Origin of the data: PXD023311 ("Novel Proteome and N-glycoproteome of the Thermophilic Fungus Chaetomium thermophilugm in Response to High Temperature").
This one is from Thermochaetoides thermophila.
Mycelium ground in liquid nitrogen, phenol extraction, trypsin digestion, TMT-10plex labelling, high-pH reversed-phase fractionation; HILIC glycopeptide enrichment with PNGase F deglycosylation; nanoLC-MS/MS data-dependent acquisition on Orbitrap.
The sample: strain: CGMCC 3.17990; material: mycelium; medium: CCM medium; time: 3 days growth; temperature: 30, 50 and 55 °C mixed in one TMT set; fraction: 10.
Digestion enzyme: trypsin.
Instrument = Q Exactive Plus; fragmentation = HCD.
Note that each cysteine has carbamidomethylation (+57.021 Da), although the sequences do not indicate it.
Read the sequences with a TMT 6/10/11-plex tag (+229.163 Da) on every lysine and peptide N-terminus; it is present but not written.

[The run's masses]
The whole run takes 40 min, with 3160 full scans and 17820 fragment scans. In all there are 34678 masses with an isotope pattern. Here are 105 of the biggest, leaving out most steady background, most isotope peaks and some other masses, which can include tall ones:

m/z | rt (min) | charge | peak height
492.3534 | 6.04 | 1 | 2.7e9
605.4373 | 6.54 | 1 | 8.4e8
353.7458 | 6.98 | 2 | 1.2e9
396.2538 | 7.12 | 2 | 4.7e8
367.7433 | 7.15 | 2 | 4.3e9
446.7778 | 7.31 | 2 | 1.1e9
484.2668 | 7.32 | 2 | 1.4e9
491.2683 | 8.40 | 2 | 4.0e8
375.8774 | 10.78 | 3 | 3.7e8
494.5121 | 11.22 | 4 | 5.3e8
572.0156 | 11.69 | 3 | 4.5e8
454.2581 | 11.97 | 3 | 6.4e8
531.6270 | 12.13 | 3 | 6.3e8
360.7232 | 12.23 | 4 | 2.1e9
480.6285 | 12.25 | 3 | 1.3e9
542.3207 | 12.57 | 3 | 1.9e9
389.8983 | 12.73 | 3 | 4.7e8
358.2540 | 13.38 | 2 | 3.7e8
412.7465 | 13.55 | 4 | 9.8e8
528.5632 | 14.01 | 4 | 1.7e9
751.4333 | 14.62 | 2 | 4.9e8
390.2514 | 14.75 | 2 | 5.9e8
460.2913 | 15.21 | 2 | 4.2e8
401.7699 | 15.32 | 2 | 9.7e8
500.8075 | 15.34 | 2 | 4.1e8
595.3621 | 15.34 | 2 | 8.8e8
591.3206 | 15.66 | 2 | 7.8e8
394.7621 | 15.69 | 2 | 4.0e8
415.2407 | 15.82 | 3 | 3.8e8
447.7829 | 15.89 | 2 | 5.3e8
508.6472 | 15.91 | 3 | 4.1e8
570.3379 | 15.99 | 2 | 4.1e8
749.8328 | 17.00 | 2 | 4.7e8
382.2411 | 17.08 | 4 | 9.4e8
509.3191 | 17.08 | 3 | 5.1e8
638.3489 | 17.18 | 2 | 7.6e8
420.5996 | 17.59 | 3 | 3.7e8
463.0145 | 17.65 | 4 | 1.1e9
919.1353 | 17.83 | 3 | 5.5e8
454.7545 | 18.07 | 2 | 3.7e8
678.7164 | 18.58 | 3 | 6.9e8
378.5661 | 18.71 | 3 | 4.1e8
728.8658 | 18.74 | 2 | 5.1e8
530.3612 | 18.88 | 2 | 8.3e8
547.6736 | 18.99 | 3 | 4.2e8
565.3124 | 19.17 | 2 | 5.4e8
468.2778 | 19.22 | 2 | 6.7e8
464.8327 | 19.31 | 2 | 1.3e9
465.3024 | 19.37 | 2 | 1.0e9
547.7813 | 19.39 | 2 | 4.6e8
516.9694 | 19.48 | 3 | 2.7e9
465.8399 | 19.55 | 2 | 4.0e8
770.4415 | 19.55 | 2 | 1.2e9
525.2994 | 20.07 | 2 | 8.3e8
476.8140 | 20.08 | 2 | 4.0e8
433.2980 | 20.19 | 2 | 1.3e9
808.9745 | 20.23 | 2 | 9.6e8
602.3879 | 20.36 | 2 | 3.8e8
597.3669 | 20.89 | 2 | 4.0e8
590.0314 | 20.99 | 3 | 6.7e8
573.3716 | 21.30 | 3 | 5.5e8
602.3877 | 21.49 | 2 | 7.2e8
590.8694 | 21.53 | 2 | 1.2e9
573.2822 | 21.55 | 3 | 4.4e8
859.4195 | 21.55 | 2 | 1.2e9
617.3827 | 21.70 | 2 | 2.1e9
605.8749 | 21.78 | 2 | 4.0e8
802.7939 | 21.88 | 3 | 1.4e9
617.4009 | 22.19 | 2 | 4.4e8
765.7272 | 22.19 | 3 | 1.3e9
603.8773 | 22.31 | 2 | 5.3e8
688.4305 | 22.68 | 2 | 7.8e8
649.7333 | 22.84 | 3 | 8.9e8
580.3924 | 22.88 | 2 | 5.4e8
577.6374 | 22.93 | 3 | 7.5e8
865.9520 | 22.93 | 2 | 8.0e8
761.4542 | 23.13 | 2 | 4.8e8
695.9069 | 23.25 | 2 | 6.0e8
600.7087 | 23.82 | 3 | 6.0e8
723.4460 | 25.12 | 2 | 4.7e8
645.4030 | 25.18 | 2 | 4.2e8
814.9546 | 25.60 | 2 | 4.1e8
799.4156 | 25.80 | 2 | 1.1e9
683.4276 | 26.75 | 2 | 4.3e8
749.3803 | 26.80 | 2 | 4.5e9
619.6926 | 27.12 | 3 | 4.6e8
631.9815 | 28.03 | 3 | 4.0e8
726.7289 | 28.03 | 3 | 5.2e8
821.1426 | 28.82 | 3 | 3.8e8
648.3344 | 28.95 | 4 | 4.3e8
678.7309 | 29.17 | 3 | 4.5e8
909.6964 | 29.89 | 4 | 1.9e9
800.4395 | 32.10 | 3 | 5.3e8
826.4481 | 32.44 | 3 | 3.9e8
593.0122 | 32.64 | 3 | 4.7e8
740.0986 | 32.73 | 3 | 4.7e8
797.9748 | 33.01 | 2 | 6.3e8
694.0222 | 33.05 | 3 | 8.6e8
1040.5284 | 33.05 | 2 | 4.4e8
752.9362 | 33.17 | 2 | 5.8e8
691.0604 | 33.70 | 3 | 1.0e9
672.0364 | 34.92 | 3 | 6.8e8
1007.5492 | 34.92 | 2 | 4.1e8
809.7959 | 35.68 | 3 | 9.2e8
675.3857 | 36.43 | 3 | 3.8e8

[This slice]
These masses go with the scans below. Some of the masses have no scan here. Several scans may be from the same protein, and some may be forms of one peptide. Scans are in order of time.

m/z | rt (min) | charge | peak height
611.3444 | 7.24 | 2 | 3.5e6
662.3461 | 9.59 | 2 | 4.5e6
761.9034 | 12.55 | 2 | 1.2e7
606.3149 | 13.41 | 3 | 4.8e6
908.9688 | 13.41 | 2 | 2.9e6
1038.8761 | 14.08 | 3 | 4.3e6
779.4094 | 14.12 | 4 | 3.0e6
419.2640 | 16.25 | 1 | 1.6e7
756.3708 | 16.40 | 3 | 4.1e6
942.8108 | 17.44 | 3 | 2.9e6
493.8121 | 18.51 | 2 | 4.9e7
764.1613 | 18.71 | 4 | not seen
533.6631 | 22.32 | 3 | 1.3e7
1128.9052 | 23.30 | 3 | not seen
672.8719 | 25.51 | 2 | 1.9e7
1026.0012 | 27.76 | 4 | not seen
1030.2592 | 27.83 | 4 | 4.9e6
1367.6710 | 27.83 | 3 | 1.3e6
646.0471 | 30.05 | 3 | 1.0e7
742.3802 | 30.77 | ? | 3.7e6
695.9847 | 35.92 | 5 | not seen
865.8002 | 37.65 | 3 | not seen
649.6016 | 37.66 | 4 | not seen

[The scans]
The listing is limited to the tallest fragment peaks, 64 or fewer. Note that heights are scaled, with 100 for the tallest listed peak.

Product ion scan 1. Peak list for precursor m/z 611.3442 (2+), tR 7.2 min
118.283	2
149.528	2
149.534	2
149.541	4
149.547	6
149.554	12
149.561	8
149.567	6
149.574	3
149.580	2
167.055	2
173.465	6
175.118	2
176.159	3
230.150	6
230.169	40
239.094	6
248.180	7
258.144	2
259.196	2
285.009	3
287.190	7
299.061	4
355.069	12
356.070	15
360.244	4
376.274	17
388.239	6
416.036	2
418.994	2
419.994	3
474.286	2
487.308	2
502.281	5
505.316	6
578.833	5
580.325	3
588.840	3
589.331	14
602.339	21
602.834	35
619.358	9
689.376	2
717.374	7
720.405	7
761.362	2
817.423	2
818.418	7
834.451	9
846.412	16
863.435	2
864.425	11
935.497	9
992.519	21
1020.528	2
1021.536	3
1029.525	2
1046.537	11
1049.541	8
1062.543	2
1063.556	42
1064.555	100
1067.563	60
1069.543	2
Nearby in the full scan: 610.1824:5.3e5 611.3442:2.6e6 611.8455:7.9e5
Top hit: GTNTNEK (prob. 0.99)
Identified fragments: 230.17 (whole tag), 602.83 (parent-NH3(2+)), 602.34 (parent-H2O(2+)), 376.27 (y1), 846.41 (b6), 834.45 (y5), 619.36 (y3), 935.50 (y6), 720.41 (y4), 287.19 (b1), 717.37 (b5), 818.42 (a6), 505.32 (y2), 388.24 (b2), 502.28 (b3), 360.24 (a2), 474.29 (a3), 817.42 (y5-NH3), 487.31 (y2-H2O), 689.38 (a5), 259.20 (a1)

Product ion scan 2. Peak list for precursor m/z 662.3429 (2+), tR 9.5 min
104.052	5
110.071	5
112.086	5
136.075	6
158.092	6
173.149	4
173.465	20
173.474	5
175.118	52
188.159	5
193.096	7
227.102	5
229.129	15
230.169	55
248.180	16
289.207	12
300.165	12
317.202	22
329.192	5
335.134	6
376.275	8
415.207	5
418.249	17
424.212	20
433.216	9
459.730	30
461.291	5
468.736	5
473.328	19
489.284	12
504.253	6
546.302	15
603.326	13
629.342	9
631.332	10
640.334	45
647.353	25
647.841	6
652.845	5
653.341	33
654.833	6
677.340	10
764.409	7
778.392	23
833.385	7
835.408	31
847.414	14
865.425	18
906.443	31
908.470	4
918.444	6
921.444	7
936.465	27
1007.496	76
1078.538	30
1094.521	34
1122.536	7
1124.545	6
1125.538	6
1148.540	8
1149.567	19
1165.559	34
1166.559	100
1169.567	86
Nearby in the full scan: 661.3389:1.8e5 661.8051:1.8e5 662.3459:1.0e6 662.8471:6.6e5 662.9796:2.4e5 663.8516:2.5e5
Top hit: STAGTMSAAAAR (prob. 0.90)
Identified fragments: 1007.50 (b9), 230.17 (whole tag), 175.12 (y1), 653.34 (parent-H2O(2+)), 906.44 (y10), 835.41 (y9), 1078.54 (b10), 936.47 (b8), 647.35 (b5), 778.39 (b6), 317.20 (b1), 1149.57 (b11), 865.43 (b7), 418.25 (b2), 229.13 (y2-NH3), 546.30 (b4), 847.41 (b7-H2O), 489.28 (b3), 300.17 (y3-NH3), 289.21 (a1), 677.34 (y7), 629.34 (b5-H2O), 504.25 (y11(2+)), 918.44 (b8-H2O), 158.09 (y1-NH3), 461.29 (a3), 112.09 (immonium R-NH3), 104.05 (immonium M), 908.47 (a8)

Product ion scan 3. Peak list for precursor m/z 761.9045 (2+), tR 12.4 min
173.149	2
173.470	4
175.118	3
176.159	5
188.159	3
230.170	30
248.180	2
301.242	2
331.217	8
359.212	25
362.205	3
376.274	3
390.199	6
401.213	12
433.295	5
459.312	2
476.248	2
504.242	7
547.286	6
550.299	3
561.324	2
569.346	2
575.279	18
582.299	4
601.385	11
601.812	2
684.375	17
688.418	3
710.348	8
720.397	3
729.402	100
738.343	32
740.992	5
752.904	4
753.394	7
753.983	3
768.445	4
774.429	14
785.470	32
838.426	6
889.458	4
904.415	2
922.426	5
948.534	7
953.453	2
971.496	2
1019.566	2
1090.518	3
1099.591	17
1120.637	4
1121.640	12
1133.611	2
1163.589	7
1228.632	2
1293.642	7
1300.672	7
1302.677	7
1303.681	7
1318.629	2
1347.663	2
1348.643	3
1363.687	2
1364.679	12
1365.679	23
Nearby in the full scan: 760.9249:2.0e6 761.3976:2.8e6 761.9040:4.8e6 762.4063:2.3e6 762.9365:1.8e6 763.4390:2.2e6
Top hit: not identified

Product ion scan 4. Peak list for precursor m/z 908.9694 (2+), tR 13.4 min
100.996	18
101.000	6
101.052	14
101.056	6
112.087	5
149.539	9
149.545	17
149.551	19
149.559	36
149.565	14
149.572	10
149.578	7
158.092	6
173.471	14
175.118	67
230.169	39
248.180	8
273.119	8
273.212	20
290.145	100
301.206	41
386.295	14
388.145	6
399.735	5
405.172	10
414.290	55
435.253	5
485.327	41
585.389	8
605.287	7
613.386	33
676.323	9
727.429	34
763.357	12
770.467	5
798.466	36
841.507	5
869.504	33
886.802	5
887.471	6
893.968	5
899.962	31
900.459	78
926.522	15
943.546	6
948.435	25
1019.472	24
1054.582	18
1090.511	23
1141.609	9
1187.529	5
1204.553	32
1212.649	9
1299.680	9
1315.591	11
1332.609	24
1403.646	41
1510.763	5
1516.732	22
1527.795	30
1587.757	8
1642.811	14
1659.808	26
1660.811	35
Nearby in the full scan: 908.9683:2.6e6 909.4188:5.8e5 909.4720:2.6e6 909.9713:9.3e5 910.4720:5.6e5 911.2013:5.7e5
Top hit: ALAQNAAGQSASIDDR (prob. 0.99)
Identified fragments: 290.15 (y2), 900.46 (parent-NH3(2+)), 175.12 (y1), 414.29 (b2), 1403.65 (y14), 485.33 (b3), 301.21 (b1), 230.17 (whole tag), 798.47 (b6), 727.43 (b5), 869.50 (b7), 613.39 (b4), 1204.55 (y12), 899.96 (parent-H2O(2+)), 1527.80 (b14), 948.44 (y9), 1332.61 (y13), 1019.47 (y10), 1090.51 (y11), 1516.73 (y15), 273.21 (a1), 1054.58 (b9), 926.52 (b8), 1642.81 (b15), 386.30 (a2), 763.36 (y7), 1315.59 (y13-NH3), 405.17 (y3), 1299.68 (b12), 676.32 (y6), 1212.65 (b11), 1141.61 (b10), 585.39 (a4), 273.12 (y2-NH3), 605.29 (y5), 388.15 (y3-NH3), 158.09 (y1-NH3), 1187.53 (y12-NH3), 770.47 (a6), 1510.76 (b14-NH3), 112.09 (immonium R-NH3), 841.51 (a7)

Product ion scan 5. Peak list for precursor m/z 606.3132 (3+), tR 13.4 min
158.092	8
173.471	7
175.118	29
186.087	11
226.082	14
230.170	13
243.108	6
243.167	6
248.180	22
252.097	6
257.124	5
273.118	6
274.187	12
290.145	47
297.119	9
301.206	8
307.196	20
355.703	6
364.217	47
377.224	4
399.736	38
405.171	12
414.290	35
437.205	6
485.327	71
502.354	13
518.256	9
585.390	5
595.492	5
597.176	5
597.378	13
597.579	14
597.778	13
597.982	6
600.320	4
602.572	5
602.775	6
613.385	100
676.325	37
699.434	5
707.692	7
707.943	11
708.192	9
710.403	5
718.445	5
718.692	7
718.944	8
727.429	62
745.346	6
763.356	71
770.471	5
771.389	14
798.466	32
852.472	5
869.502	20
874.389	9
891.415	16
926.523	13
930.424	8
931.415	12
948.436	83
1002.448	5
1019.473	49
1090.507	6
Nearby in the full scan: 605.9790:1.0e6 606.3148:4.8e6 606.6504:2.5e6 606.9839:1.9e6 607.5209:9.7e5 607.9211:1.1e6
Same neutral mass as scan 4, at another charge and at about the same time. Recurring here: that scan's y1, y2, y3, y6, y7, y9, y10 and y11.
Top hit: ALAQNAAGQSASIDDR (prob. 0.99)
Identified fragments: 613.39 (b4), 948.44 (y9), 763.36 (y7), 485.33 (b3), 727.43 (b5), 1019.47 (y10), 290.15 (y2), 676.33 (y6), 414.29 (b2), 798.47 (b6), 175.12 (y1), 869.50 (b7), 891.42 (y8), 926.52 (b8), 230.17 (whole tag), 931.42 (y9-NH3), 405.17 (y3), 186.09 (internal-NA), 874.39 (y8-NH3), 518.26 (y4), 158.09 (y1-NH3), 930.42 (y9-H2O), 301.21 (b1), 273.12 (y2-NH3), 602.78 (y12(2+)), 745.35 (y7-H2O), 243.11 (internal-QN), 1090.51 (y11), 437.21 (y8-H2O(2+)), 770.47 (a6), 585.39 (a4), 852.47 (b7-NH3), 710.40 (b5-NH3), 699.43 (a5), 257.12 (internal-NAA), 1002.45 (y10-NH3)

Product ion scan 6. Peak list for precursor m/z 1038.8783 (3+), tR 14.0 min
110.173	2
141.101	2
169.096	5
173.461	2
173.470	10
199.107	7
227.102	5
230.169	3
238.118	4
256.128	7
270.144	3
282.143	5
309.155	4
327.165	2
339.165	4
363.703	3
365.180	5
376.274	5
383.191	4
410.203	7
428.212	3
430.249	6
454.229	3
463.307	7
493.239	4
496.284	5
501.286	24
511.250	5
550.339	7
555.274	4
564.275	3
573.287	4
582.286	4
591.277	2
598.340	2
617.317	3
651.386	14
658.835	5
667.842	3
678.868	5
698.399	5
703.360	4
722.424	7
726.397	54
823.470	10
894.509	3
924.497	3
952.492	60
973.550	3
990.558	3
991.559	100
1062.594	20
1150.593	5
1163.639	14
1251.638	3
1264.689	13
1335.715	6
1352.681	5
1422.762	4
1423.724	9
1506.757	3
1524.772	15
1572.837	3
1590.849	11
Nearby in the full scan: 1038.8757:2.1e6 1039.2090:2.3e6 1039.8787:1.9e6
Top hit: EAAPQPEPTTTATPASATTAPATATSSK (prob. 0.99)
Identified fragments: 991.56 (y8), 952.49 (b7), 726.40 (b5), 501.29 (b3), 1062.59 (y9), 1524.77 (b13), 651.39 (y4), 1163.64 (y10), 1264.69 (y11), 1590.85 (y15), 823.47 (y6), 1423.72 (b12), 722.42 (y5), 463.31 (y2), 550.34 (y3), 256.13 (internal-PAS), 199.11 (internal-PT), 430.25 (b2), 1352.68 (b11), 169.10 (internal-AP), 376.27 (y1), 698.40 (a5), 227.10 (internal-PE), 1150.59 (b9), 496.28 (y8(2+)), 573.29 (internal-PTTTAT), 1422.76 (y13), 238.12 (internal-PAS-H2O), 428.21 (internal-PASAT), 1251.64 (b10), 973.55 (y8-H2O), 894.51 (y7), 230.17 (whole tag), 270.14 (internal-ATP), 924.50 (a7), 1506.76 (b13-H2O), 1572.84 (y15-H2O), 598.34 (b4), 141.10 (internal-AP-CO), 327.17 (internal-PASA)

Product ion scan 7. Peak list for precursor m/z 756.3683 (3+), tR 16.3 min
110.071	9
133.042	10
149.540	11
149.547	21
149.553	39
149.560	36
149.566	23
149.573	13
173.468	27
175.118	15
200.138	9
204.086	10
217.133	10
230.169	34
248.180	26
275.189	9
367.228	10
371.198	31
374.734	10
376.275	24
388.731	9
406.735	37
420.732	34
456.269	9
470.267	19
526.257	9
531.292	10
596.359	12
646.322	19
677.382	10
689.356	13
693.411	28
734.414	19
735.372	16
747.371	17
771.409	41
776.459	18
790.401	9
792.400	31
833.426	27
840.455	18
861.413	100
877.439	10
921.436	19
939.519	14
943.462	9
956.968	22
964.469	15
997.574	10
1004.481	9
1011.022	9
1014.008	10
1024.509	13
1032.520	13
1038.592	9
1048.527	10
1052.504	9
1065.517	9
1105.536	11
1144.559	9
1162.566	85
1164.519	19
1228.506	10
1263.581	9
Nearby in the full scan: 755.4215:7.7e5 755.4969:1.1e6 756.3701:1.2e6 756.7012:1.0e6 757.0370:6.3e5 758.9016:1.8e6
Top hit: ETADTNPFPTSSTASPTASR (prob. 0.99)
Identified fragments: 861.41 (b6), 1162.57 (y12), 230.17 (whole tag), 646.32 (b4), 747.37 (b5), 964.47 (y10), 175.12 (y1), 689.36 (y7), 1105.54 (b8), 531.29 (b3), 877.44 (y9), 1065.52 (y11), 1144.56 (y12-H2O), 790.40 (y8)

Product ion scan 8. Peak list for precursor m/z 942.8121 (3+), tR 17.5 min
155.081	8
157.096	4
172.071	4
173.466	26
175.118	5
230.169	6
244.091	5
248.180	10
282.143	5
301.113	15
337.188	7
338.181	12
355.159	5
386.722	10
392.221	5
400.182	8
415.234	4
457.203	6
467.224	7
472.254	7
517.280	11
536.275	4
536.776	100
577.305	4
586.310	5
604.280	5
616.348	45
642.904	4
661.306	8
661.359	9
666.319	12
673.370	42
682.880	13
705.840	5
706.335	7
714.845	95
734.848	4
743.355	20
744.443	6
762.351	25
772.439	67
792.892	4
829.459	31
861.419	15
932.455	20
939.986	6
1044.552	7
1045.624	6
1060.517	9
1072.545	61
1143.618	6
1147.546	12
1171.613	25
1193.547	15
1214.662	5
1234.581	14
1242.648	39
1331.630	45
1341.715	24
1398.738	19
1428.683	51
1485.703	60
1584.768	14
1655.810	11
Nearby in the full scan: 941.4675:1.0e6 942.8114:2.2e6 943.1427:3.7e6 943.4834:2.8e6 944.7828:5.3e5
Top hit: DTAVGVGNEVAVGPPSSQAVTGHEYR (prob. 0.99)
Identified fragments: 714.85 (y13(2+)), 772.44 (b6), 1072.55 (b9), 1485.70 (y14), 1428.68 (y13), 1331.63 (y12), 616.35 (b4), 673.37 (b5), 1242.65 (b11), 829.46 (b7), 762.35 (y6), 1171.61 (b10), 1341.72 (b12), 743.36 (y14(2+)), 932.46 (y8), 1398.74 (b13), 861.42 (y7), 301.11 (internal-GNE), 1584.77 (y15), 1234.58 (y11), 666.32 (y12(2+)), 338.18 (y2), 1147.55 (y10), 517.28 (b3), 1655.81 (y16), 1060.52 (y9), 661.31 (y5), 155.08 (internal-GP), 400.18 (internal-VGNE), 1044.55 (a9), 467.22 (y3), 706.34 (y13-NH3(2+)), 1143.62 (a10), 744.44 (a6), 230.17 (whole tag), 282.14 (internal-PPS), 705.84 (y13-H2O(2+)), 1214.66 (a11), 244.09 (internal-NE), 604.28 (y4), 175.12 (y1), 172.07 (internal-GN), 734.85 (y14-NH3(2+)), 157.10 (internal-VG), 792.89 (y15(2+))

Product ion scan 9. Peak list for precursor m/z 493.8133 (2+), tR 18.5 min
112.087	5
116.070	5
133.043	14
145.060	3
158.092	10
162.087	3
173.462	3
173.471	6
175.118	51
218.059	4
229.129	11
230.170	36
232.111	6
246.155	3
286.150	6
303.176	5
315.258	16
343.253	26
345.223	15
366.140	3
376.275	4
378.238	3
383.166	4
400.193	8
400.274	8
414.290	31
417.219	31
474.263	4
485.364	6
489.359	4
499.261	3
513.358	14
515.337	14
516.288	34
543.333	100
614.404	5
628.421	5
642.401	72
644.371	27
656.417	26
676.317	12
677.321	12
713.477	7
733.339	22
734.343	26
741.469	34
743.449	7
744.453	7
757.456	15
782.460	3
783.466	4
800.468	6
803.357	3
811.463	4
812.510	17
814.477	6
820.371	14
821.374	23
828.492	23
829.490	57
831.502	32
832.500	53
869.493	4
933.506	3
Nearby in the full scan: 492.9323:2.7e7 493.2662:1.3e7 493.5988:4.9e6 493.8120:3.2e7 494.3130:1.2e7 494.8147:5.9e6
Top hit: LGIEVAR (prob. 0.99)
Identified fragments: 642.40 (b4), 175.12 (y1), 230.17 (whole tag), 741.47 (b5), 644.37 (y6), 343.25 (b1), 812.51 (b6), 315.26 (a1), 345.22 (y3), 513.36 (b3), 229.13 (y2-NH3), 158.09 (y1-NH3), 400.27 (b2), 713.48 (a5), 485.36 (a3), 112.09 (immonium R-NH3), 614.40 (a4), 474.26 (y4), 246.16 (y2)
Another precursor seems to contribute: IAELSGCVNQR (3+, m/z 492.60): 303.18 (y2), 414.29 (b2), 417.22 (y3), 516.29 (y4), 543.33 (b3), 656.42 (b4), 676.32 (y5), 733.34 (y6), 743.45 (b5), 800.47 (b6), 820.37 (y7)

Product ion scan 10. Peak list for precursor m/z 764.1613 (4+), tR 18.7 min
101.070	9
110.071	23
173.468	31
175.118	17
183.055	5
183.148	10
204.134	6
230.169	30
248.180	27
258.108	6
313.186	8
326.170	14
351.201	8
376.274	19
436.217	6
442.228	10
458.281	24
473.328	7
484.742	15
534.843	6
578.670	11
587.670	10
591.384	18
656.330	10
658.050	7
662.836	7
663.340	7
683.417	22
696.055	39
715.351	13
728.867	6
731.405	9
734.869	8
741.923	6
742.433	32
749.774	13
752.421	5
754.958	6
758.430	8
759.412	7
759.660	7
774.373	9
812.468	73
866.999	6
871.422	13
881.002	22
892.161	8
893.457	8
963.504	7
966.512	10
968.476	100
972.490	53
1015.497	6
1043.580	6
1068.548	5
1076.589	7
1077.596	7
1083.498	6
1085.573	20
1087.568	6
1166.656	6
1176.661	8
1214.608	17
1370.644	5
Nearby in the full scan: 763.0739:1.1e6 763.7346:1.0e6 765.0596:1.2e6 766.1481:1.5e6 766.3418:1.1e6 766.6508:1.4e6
Top hit: LN[Deamidated]GKPVLPTEDHPIDPPPNTSAER (prob. 0.90)
Identified fragments: 968.48 (y9), 812.47 (b11(2+)), 696.06 (b15(3+)), 230.17 (whole tag), 458.28 (b2), 110.07 (immonium H), 881.00 (b12(2+)), 591.38 (b7(2+)), 175.12 (y1), 484.74 (y9(2+)), 326.17 (internal-PID), 871.42 (y8), 587.67 (b12(3+)), 774.37 (y7), 759.66 (parent-H2O(4+)), 436.22 (y8(2+)), 1083.50 (y10), 534.84 (b6(2+)), 1043.58 (b15(2+)), 754.96 (b10(2+))

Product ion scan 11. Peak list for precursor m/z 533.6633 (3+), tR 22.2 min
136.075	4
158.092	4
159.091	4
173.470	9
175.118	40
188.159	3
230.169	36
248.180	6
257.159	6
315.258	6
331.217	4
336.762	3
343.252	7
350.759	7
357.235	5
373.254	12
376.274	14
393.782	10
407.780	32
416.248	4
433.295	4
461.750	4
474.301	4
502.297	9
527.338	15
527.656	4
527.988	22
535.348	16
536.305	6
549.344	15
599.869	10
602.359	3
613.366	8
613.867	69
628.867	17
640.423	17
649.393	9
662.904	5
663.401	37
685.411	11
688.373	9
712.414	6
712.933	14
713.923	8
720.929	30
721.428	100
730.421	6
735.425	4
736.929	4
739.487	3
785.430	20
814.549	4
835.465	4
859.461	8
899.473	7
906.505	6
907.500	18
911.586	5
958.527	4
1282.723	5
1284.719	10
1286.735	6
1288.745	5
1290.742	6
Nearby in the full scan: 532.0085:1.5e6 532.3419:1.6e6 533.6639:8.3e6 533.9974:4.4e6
Top hit: IKNPWEVVR (prob. 0.99)
Identified fragments: 613.87 (b6(2+)), 175.12 (y1), 663.40 (b7(2+)), 230.17 (whole tag), 407.78 (b3(2+)), 527.99 (parent-NH3(3+)), 785.43 (y6), 628.87 (y8(2+)), 549.34 (b5(2+)), 712.93 (b8(2+)), 373.25 (y3), 688.37 (y5), 502.30 (y4), 350.76 (b2(2+)), 343.25 (b1), 899.47 (y7), 315.26 (a1), 257.16 (y2-NH3), 158.09 (y1-NH3), 814.55 (b3), 527.66 (parent-H2O(3+)), 159.09 (immonium W)
Another precursor seems to contribute: TPVIVEQQLVSR (3+, m/z 533.32): 474.30 (y4), 527.34 (b3), 602.36 (y5), 640.42 (b4), 730.42 (y6), 739.49 (b5), 859.46 (y7), 958.53 (y8)

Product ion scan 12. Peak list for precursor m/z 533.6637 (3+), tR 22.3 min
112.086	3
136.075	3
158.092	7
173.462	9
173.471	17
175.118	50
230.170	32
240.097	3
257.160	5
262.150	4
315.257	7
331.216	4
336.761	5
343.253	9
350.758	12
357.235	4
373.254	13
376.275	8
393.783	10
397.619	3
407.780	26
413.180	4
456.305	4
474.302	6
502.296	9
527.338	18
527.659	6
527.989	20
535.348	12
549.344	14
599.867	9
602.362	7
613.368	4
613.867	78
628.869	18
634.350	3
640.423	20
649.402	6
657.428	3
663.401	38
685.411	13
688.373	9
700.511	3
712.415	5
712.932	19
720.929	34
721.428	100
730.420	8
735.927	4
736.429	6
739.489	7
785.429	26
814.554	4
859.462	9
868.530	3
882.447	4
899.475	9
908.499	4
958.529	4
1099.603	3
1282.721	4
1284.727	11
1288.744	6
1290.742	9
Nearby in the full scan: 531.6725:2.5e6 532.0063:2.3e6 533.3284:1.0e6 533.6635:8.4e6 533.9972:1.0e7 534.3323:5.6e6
Same precursor as scan 11 and at about the same time. Shared peaks include that scan's b8(2+), y1, y3, y4, y5, y6, y7 and y8(2+).
Top hit: IKNPWEVVR (prob. 0.99)
Identified fragments: 613.87 (b6(2+)), 175.12 (y1), 663.40 (b7(2+)), 230.17 (whole tag), 785.43 (y6), 407.78 (b3(2+)), 527.99 (parent-NH3(3+)), 712.93 (b8(2+)), 628.87 (y8(2+)), 549.34 (b5(2+)), 373.25 (y3), 350.76 (b2(2+)), 343.25 (b1), 502.30 (y4), 688.37 (y5), 899.48 (y7), 315.26 (a1), 158.09 (y1-NH3), 527.66 (parent-H2O(3+)), 257.16 (y2-NH3), 814.55 (b3), 882.45 (y7-NH3), 456.31 (b4(2+)), 413.18 (internal-PWE), 700.51 (b2), 112.09 (immonium R-NH3)
Another precursor seems to contribute: TPVIVEQQLVSR (3+, m/z 533.32): 262.15 (y2), 474.30 (y4), 527.34 (b3), 602.36 (y5), 640.42 (b4), 730.42 (y6), 739.49 (b5), 859.46 (y7), 868.53 (b6), 958.53 (y8)

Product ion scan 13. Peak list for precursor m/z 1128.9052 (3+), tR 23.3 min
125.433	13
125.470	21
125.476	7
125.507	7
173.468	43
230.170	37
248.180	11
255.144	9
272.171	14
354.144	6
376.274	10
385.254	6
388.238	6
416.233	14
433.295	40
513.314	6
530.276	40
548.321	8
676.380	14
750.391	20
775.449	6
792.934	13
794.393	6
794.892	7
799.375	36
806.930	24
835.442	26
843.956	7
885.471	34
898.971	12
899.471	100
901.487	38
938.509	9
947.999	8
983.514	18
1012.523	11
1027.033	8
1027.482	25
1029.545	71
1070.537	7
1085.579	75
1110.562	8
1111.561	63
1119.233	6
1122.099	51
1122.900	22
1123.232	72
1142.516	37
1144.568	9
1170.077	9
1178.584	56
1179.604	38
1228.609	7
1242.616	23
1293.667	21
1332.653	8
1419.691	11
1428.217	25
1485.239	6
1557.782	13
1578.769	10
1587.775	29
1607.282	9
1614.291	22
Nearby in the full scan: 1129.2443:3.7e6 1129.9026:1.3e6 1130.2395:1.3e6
Top hit: GENPGDLDDKLGQPASSTDQPSGFGALPR (prob. 0.99)
Identified fragments: 899.47 (b13(2+)), 1123.23 (parent-NH3(3+)), 1029.55 (y10), 1178.58 (b19(2+)), 1122.10 (y20(2+)), 530.28 (b3), 901.49 (y9), 1179.60 (y21(2+)), 1142.52 (b9), 230.17 (whole tag), 799.38 (b6), 1587.78 (y16), 835.44 (b12(2+)), 1428.22 (y26(2+)), 1027.48 (b8), 806.93 (b11(2+)), 1242.62 (b20(2+)), 1122.90 (parent-H2O(3+)), 1293.67 (y23(2+)), 750.39 (b10(2+)), 983.51 (b15(2+)), 272.17 (y2), 416.23 (b2), 1419.69 (y14), 1012.52 (y10-NH3), 1144.57 (y11), 1170.08 (b19-NH3(2+)), 255.14 (y2-NH3), 1027.03 (b16(2+)), 948.00 (b14(2+)), 1332.65 (y13), 1070.54 (b17(2+)), 794.89 (y16(2+)+i), 385.25 (y3), 1485.24 (y27(2+)), 388.24 (a2), 794.39 (y16(2+)), 513.31 (y5)

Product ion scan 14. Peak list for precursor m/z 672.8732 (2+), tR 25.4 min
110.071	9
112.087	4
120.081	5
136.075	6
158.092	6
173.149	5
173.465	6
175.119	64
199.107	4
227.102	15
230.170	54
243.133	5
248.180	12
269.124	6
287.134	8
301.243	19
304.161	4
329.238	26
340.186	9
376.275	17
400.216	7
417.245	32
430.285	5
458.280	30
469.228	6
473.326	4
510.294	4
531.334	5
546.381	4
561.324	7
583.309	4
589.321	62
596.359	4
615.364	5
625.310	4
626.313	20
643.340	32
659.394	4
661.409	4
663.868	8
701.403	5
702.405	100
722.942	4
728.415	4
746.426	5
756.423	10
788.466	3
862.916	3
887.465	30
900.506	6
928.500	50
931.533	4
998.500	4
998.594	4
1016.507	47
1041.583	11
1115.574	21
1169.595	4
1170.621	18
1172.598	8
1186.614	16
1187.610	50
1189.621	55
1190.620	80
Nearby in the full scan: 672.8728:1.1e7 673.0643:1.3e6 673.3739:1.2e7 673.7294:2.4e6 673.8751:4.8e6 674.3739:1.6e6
Top hit: VEMIPELER (prob. 0.99)
Identified fragments: 702.41 (b4), 175.12 (y1), 589.32 (b3), 230.17 (whole tag), 928.50 (b6), 1016.51 (y8), 643.34 (y5), 417.25 (y3), 458.28 (b2), 887.47 (y7), 329.24 (b1), 626.31 (y5-NH3), 301.24 (a1), 1170.62 (b8), 227.10 (internal-PE), 1041.58 (b7), 756.42 (y6), 340.19 (internal-IPE), 287.13 (y2-NH3), 663.87 (parent-H2O(2+)), 561.32 (a3), 400.22 (y3-NH3), 469.23 (internal-PELE), 900.51 (a6), 158.09 (y1-NH3), 243.13 (internal-EL), 430.29 (a2), 304.16 (y2), 998.50 (y8-H2O), 199.11 (internal-PE-CO), 112.09 (immonium R-NH3)

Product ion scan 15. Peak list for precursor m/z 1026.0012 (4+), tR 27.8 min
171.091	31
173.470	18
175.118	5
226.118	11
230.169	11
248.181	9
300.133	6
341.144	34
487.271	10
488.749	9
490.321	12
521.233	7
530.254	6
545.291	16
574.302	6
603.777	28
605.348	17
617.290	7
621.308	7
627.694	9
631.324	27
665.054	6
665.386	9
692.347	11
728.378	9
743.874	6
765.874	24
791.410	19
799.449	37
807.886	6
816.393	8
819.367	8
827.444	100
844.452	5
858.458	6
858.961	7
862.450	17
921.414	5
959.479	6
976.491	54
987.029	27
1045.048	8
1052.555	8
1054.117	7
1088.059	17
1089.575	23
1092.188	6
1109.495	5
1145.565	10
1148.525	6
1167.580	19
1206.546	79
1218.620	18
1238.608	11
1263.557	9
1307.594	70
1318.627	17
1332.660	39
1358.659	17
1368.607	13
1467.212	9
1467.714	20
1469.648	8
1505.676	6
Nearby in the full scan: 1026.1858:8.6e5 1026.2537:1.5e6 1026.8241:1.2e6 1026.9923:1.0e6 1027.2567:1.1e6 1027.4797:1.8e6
Top hit: AADSGPVPQDPTVCWDSN[Deamidated]GTVKPISLEAMSPEER at M+1 (prob. 0.90)
Identified fragments: 827.44 (b7), 799.45 (a7), 341.14 (internal-PQD), 987.03 (y16(2+)), 631.32 (b5), 1467.71 (y24(2+)+i), 1167.58 (b10), 1318.63 (y21(2+)), 1358.66 (y12), 1088.06 (y18(2+)), 1238.61 (y20(2+)), 230.17 (whole tag), 1145.57 (y19(2+)), 487.27 (b3), 1467.21 (y24(2+)), 728.38 (b6), 819.37 (y7), 1052.56 (b9), 858.96 (y13(2+)+i), 617.29 (y5), 574.30 (b4), 858.46 (y13(2+)), 1148.53 (y10), 530.25 (y4), 175.12 (y1)

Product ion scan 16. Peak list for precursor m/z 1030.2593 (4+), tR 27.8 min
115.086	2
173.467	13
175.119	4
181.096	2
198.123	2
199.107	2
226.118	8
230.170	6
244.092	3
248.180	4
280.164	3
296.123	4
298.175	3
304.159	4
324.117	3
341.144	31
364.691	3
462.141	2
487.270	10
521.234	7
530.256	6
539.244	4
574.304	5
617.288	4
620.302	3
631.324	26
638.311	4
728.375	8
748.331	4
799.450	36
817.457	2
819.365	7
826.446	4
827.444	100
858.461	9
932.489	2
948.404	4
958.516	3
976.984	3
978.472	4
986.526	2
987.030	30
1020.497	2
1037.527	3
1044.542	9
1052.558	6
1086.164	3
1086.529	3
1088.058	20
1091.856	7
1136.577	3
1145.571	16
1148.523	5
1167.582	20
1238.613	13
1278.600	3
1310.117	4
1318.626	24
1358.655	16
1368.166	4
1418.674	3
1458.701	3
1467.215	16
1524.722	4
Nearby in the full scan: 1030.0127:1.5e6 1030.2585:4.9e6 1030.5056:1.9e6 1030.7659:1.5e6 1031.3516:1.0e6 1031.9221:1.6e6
Top hit: AADSGPVPQDPTVCW[Oxidation]DSNGTVKPISLEAMSPEER at M+3 (prob. 0.98)
Identified fragments: 827.44 (b7), 799.45 (a7), 341.14 (internal-PQD), 987.03 (y16(2+)), 631.32 (b5), 1167.58 (b10), 1358.66 (y12), 487.27 (b3), 858.46 (y13(2+)), 728.38 (b6), 226.12 (internal-PQ), 819.37 (y7), 530.26 (y4), 230.17 (whole tag), 1052.56 (b9), 1148.52 (y10), 574.30 (b4), 948.40 (y8), 617.29 (y5), 748.33 (y6), 638.31 (internal-PQDPTV), 539.24 (internal-PQDPT), 175.12 (y1), 304.16 (y2), 298.18 (internal-PTV), 958.52 (y15(2+)), 280.16 (internal-PTV-H2O), 1136.58 (y19-NH3(2+)), 244.09 (internal-QD), 199.11 (internal-PT), 181.10 (internal-PT-H2O), 198.12 (internal-PQ-CO)

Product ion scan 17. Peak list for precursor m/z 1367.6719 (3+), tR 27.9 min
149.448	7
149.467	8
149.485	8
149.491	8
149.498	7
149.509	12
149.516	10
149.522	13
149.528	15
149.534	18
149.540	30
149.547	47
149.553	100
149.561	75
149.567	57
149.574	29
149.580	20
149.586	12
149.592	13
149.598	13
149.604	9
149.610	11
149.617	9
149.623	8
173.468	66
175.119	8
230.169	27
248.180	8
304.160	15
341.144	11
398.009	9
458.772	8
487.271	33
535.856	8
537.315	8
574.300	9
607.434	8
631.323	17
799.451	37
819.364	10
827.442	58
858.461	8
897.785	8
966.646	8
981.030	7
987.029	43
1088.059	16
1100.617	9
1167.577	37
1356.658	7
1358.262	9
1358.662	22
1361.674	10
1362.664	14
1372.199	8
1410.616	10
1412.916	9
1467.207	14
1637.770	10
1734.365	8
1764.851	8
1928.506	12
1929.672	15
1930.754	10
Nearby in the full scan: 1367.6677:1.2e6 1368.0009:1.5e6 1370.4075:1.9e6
Top hit: AADSGPVPQDPTVCWDSN[Deamidated]GTVKPISLEAMSPEER at M+1 (prob. 0.90)
Identified fragments: 827.44 (b7), 987.03 (y16(2+)), 799.45 (a7), 1167.58 (b10), 487.27 (b3), 230.17 (whole tag), 1358.66 (y12), 631.32 (b5), 1088.06 (y18(2+)), 304.16 (y2), 1467.21 (y24(2+)), 1362.66 (b22-H2O(2+)), 341.14 (internal-PQD), 819.36 (y7), 574.30 (b4), 858.46 (y13(2+)), 175.12 (y1)

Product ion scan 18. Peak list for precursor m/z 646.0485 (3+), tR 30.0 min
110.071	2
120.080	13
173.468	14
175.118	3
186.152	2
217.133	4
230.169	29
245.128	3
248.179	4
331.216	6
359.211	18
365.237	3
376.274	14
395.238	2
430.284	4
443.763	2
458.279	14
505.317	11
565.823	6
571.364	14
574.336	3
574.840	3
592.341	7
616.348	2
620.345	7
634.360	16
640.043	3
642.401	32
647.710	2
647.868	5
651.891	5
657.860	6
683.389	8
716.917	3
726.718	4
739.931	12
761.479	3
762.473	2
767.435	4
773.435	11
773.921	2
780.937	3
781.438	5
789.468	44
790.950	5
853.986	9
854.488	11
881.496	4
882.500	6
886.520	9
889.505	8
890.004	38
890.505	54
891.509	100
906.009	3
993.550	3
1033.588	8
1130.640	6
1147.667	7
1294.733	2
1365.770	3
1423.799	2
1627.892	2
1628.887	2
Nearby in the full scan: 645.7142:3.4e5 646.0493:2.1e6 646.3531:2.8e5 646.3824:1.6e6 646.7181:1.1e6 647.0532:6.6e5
Top hit: EVIAFPFLREEK (prob. 0.99)
Identified fragments: 789.47 (b5), 642.40 (b4), 230.17 (whole tag), 359.21 (b1), 634.36 (y3), 376.27 (y1), 571.36 (b3), 458.28 (b2), 120.08 (immonium F), 739.93 (y10(2+)), 773.44 (y4-NH3), 505.32 (y2), 886.52 (b6), 1033.59 (b7), 683.39 (y9(2+)), 1147.67 (y7), 1130.64 (y7-NH3), 565.82 (y7-NH3(2+)), 331.22 (a1), 651.89 (b9(2+)), 647.87 (y8(2+)), 781.44 (b11(2+)+i), 217.13 (internal-FP-CO), 430.28 (a2), 574.84 (y7(2+)+i), 640.04 (parent-H2O(3+)), 245.13 (internal-FP), 574.34 (y7(2+)), 761.48 (a5), 780.94 (b11(2+)), 1365.77 (y9), 616.35 (y3-H2O), 1294.73 (y8), 443.76 (y5-NH3(2+))

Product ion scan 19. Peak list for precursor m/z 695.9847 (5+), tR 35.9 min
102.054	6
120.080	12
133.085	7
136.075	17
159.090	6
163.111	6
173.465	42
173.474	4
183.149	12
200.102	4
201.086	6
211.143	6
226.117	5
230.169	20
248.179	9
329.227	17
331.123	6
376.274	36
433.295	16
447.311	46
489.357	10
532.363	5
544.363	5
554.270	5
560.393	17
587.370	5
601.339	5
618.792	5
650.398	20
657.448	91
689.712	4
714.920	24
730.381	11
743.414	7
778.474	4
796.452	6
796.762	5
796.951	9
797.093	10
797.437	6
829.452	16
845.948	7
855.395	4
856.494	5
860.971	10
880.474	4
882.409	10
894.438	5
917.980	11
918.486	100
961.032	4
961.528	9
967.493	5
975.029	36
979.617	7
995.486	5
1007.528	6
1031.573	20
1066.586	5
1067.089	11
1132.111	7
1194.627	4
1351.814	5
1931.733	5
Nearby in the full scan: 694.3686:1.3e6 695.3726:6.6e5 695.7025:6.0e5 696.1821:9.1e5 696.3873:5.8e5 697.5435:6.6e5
Top hit: ELEEVLKEYEDILAENDTNIPIAK (prob. 0.99)
Identified fragments: 918.49 (b11(2+)), 657.45 (y4), 447.31 (y2), 376.27 (y1), 975.03 (b12(2+)), 714.92 (b8(2+)), 230.17 (whole tag), 1031.57 (b13(2+)), 650.40 (b7(2+)), 136.08 (immonium Y), 560.39 (y3), 329.23 (y4(2+)), 829.45 (b5), 183.15 (internal-IP-CO), 730.38 (b4), 1067.09 (b14(2+)), 860.97 (b10(2+)), 796.95 (b9(2+)+i), 331.12 (internal-NDT), 211.14 (internal-IP), 201.09 (internal-AE), 796.45 (b9(2+)), 102.05 (immonium E), 601.34 (b3)

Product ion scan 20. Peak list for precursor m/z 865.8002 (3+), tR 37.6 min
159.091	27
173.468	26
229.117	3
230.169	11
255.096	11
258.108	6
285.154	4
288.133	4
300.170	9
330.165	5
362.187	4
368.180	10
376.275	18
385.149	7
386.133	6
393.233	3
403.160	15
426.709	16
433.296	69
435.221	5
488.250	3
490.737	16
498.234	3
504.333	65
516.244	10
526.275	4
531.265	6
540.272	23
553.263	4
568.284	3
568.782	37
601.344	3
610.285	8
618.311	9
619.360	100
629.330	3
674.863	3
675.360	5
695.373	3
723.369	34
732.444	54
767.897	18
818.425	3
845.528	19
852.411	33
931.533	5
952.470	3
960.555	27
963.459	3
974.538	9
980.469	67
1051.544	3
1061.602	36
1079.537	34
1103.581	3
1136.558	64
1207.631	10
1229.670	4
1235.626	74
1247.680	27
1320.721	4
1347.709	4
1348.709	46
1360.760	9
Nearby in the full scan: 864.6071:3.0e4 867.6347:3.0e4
Top hit: YCGLEQVGVIWTDLLDAGK (prob. 0.99)
Identified fragments: 619.36 (y4), 1235.63 (b9), 433.30 (y2), 980.47 (b6), 504.33 (y3), 1136.56 (b8), 732.44 (y5), 1348.71 (b10), 1061.60 (y8), 1079.54 (b7), 723.37 (b4), 852.41 (b5), 1247.68 (y9), 159.09 (immonium W), 960.56 (y7), 845.53 (y6), 376.28 (y1), 403.16 (internal-WTD), 230.17 (whole tag), 1207.63 (a9), 516.24 (internal-IWTD), 300.17 (internal-IW), 1360.76 (y10), 610.29 (b3), 385.15 (internal-WTD-H2O), 258.11 (internal-EQ), 330.17 (internal-TDL), 1229.67 (y9-H2O), 553.26 (b2), 1320.72 (a10), 285.15 (internal-QVG), 288.13 (internal-WT), 952.47 (a6), 601.34 (y4-H2O), 229.12 (internal-DL), 393.23 (b1), 695.37 (a4), 1051.54 (a7)

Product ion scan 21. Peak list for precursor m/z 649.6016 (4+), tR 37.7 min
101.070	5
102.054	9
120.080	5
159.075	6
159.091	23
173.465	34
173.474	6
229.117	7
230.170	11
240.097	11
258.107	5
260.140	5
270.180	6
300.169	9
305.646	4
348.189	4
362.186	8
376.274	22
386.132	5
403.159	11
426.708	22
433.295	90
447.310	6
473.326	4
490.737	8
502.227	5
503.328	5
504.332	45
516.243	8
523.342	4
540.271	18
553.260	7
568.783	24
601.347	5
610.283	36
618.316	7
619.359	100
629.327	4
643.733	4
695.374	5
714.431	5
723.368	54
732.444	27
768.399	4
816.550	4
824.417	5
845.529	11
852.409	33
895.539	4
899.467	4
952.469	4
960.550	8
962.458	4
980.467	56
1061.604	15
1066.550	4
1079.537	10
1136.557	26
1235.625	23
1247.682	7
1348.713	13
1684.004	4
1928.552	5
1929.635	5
Same neutral mass as scan 20, at another charge and at about the same time. Recurring here: that scan's y2, y3, y4, y5, y6, y7, y8 and y9.
Top hit: YCGLEQVGVIWTDLLDAGK (prob. 0.99)
Identified fragments: 619.36 (y4), 433.30 (y2), 980.47 (b6), 723.37 (b4), 504.33 (y3), 610.28 (b3), 852.41 (b5), 732.44 (y5), 1136.56 (b8), 159.09 (immonium W), 1235.63 (b9), 376.27 (y1), 1061.60 (y8), 1348.71 (b10), 230.17 (whole tag), 845.53 (y6), 240.10 (internal-EQ-H2O), 403.16 (internal-WTD), 1079.54 (b7), 300.17 (internal-IW), 102.05 (immonium E), 960.55 (y7), 516.24 (internal-IWTD), 553.26 (b2), 229.12 (internal-DL), 1247.68 (y9), 270.18 (internal-GVI), 601.35 (y4-H2O), 824.42 (a5), 101.07 (immonium Q), 714.43 (y5-H2O), 695.37 (a4), 258.11 (internal-EQ), 962.46 (b6-H2O), 952.47 (a6)

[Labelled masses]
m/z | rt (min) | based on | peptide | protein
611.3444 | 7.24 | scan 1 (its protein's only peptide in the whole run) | GTNTNEK | Nucleolar essential protein 1 (G0SAY9) (rests on one peptide)
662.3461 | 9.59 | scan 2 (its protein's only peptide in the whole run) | STAGTMSAAAAR | Uncharacterized protein (G0RY16) (rests on one peptide)
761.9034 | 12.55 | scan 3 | no label | -
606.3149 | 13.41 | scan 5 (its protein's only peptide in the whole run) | ALAQNAAGQSASIDDR | Putative nuclear fusion protein (G0SDV8) (rests on one peptide)
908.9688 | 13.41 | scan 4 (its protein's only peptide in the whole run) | ALAQNAAGQSASIDDR | Putative nuclear fusion protein (G0SDV8) (rests on one peptide)
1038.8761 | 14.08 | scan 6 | EAAPQPEPTTTATPASATTAPATATSSK | GYF domain-containing protein (G0SG34)
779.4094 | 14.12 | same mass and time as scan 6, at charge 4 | EAAPQPEPTTTATPASATTAPATATSSK | GYF domain-containing protein (G0SG34)
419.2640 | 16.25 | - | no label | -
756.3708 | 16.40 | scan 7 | ETADTNPFPTSSTASPTASR | GYF domain-containing protein (G0SG34)
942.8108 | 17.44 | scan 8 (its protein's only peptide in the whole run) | DTAVGVGNEVAVGPPSSQAVTGHEYR | Thymidylate kinase (G0SD19) (rests on one peptide)
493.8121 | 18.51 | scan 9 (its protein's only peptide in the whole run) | LGIEVAR | ribose-phosphate diphosphokinase (G0S6S9) (rests on one peptide)
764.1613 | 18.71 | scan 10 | LN[Deamidated]GKPVLPTEDHPIDPPPNTSAER | Nuclear protein localization protein 4 (G0S0B4)
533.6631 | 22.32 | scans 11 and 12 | IKNPWEVVR | Nuclear protein localization protein 4 (G0S0B4)
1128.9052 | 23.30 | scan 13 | GENPGDLDDKLGQPASSTDQPSGFGALPR | GYF domain-containing protein (G0SG34)
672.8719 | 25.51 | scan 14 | VEMIPELER | Probable lysine--tRNA ligase, cytoplasmic (G0S934)
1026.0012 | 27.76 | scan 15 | AADSGPVPQDPTVCWDSN[Deamidated]GTVKPISLEAMSPEER at M+1 | GYF domain-containing protein (G0SG34)
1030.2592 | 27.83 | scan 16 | AADSGPVPQDPTVCW[Oxidation]DSNGTVKPISLEAMSPEER at M+3 | GYF domain-containing protein (G0SG34)
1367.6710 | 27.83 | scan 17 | AADSGPVPQDPTVCWDSN[Deamidated]GTVKPISLEAMSPEER at M+1 | GYF domain-containing protein (G0SG34)
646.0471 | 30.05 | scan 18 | EVIAFPFLREEK | Probable lysine--tRNA ligase, cytoplasmic (G0S934)
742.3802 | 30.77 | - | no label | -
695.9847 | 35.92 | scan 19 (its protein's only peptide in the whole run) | ELEEVLKEYEDILAENDTNIPIAK | ER membrane protein complex subunit 2 (G0SGK9) (rests on one peptide)
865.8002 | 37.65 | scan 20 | YCGLEQVGVIWTDLLDAGK | Nuclear protein localization protein 4 (G0S0B4)
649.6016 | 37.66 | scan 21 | YCGLEQVGVIWTDLLDAGK | Nuclear protein localization protein 4 (G0S0B4)

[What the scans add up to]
- Scans 6, 7, 13, 15, 16 and 17: 4 peptides of GYF domain-containing protein (CTHT_0064880, G0SG34, Chaetomium thermophilum). These scans cover residues 159-192, 252-271, 476-504 and 1060-1087 of its 1505 residues.
- Scans 10, 11, 12, 20 and 21: 3 peptides of Nuclear protein localization protein 4 (CTHT_0009420, G0S0B4, Chaetomium thermophilum). These scans cover residues 105-137 and 336-354 of its 659 residues.
- Scans 14 and 18: 2 peptides of Probable lysine--tRNA ligase, cytoplasmic (CTHT_0044380, G0S934, Chaetomium thermophilum). These scans cover residues 411-419 and 583-594 of its 656 residues.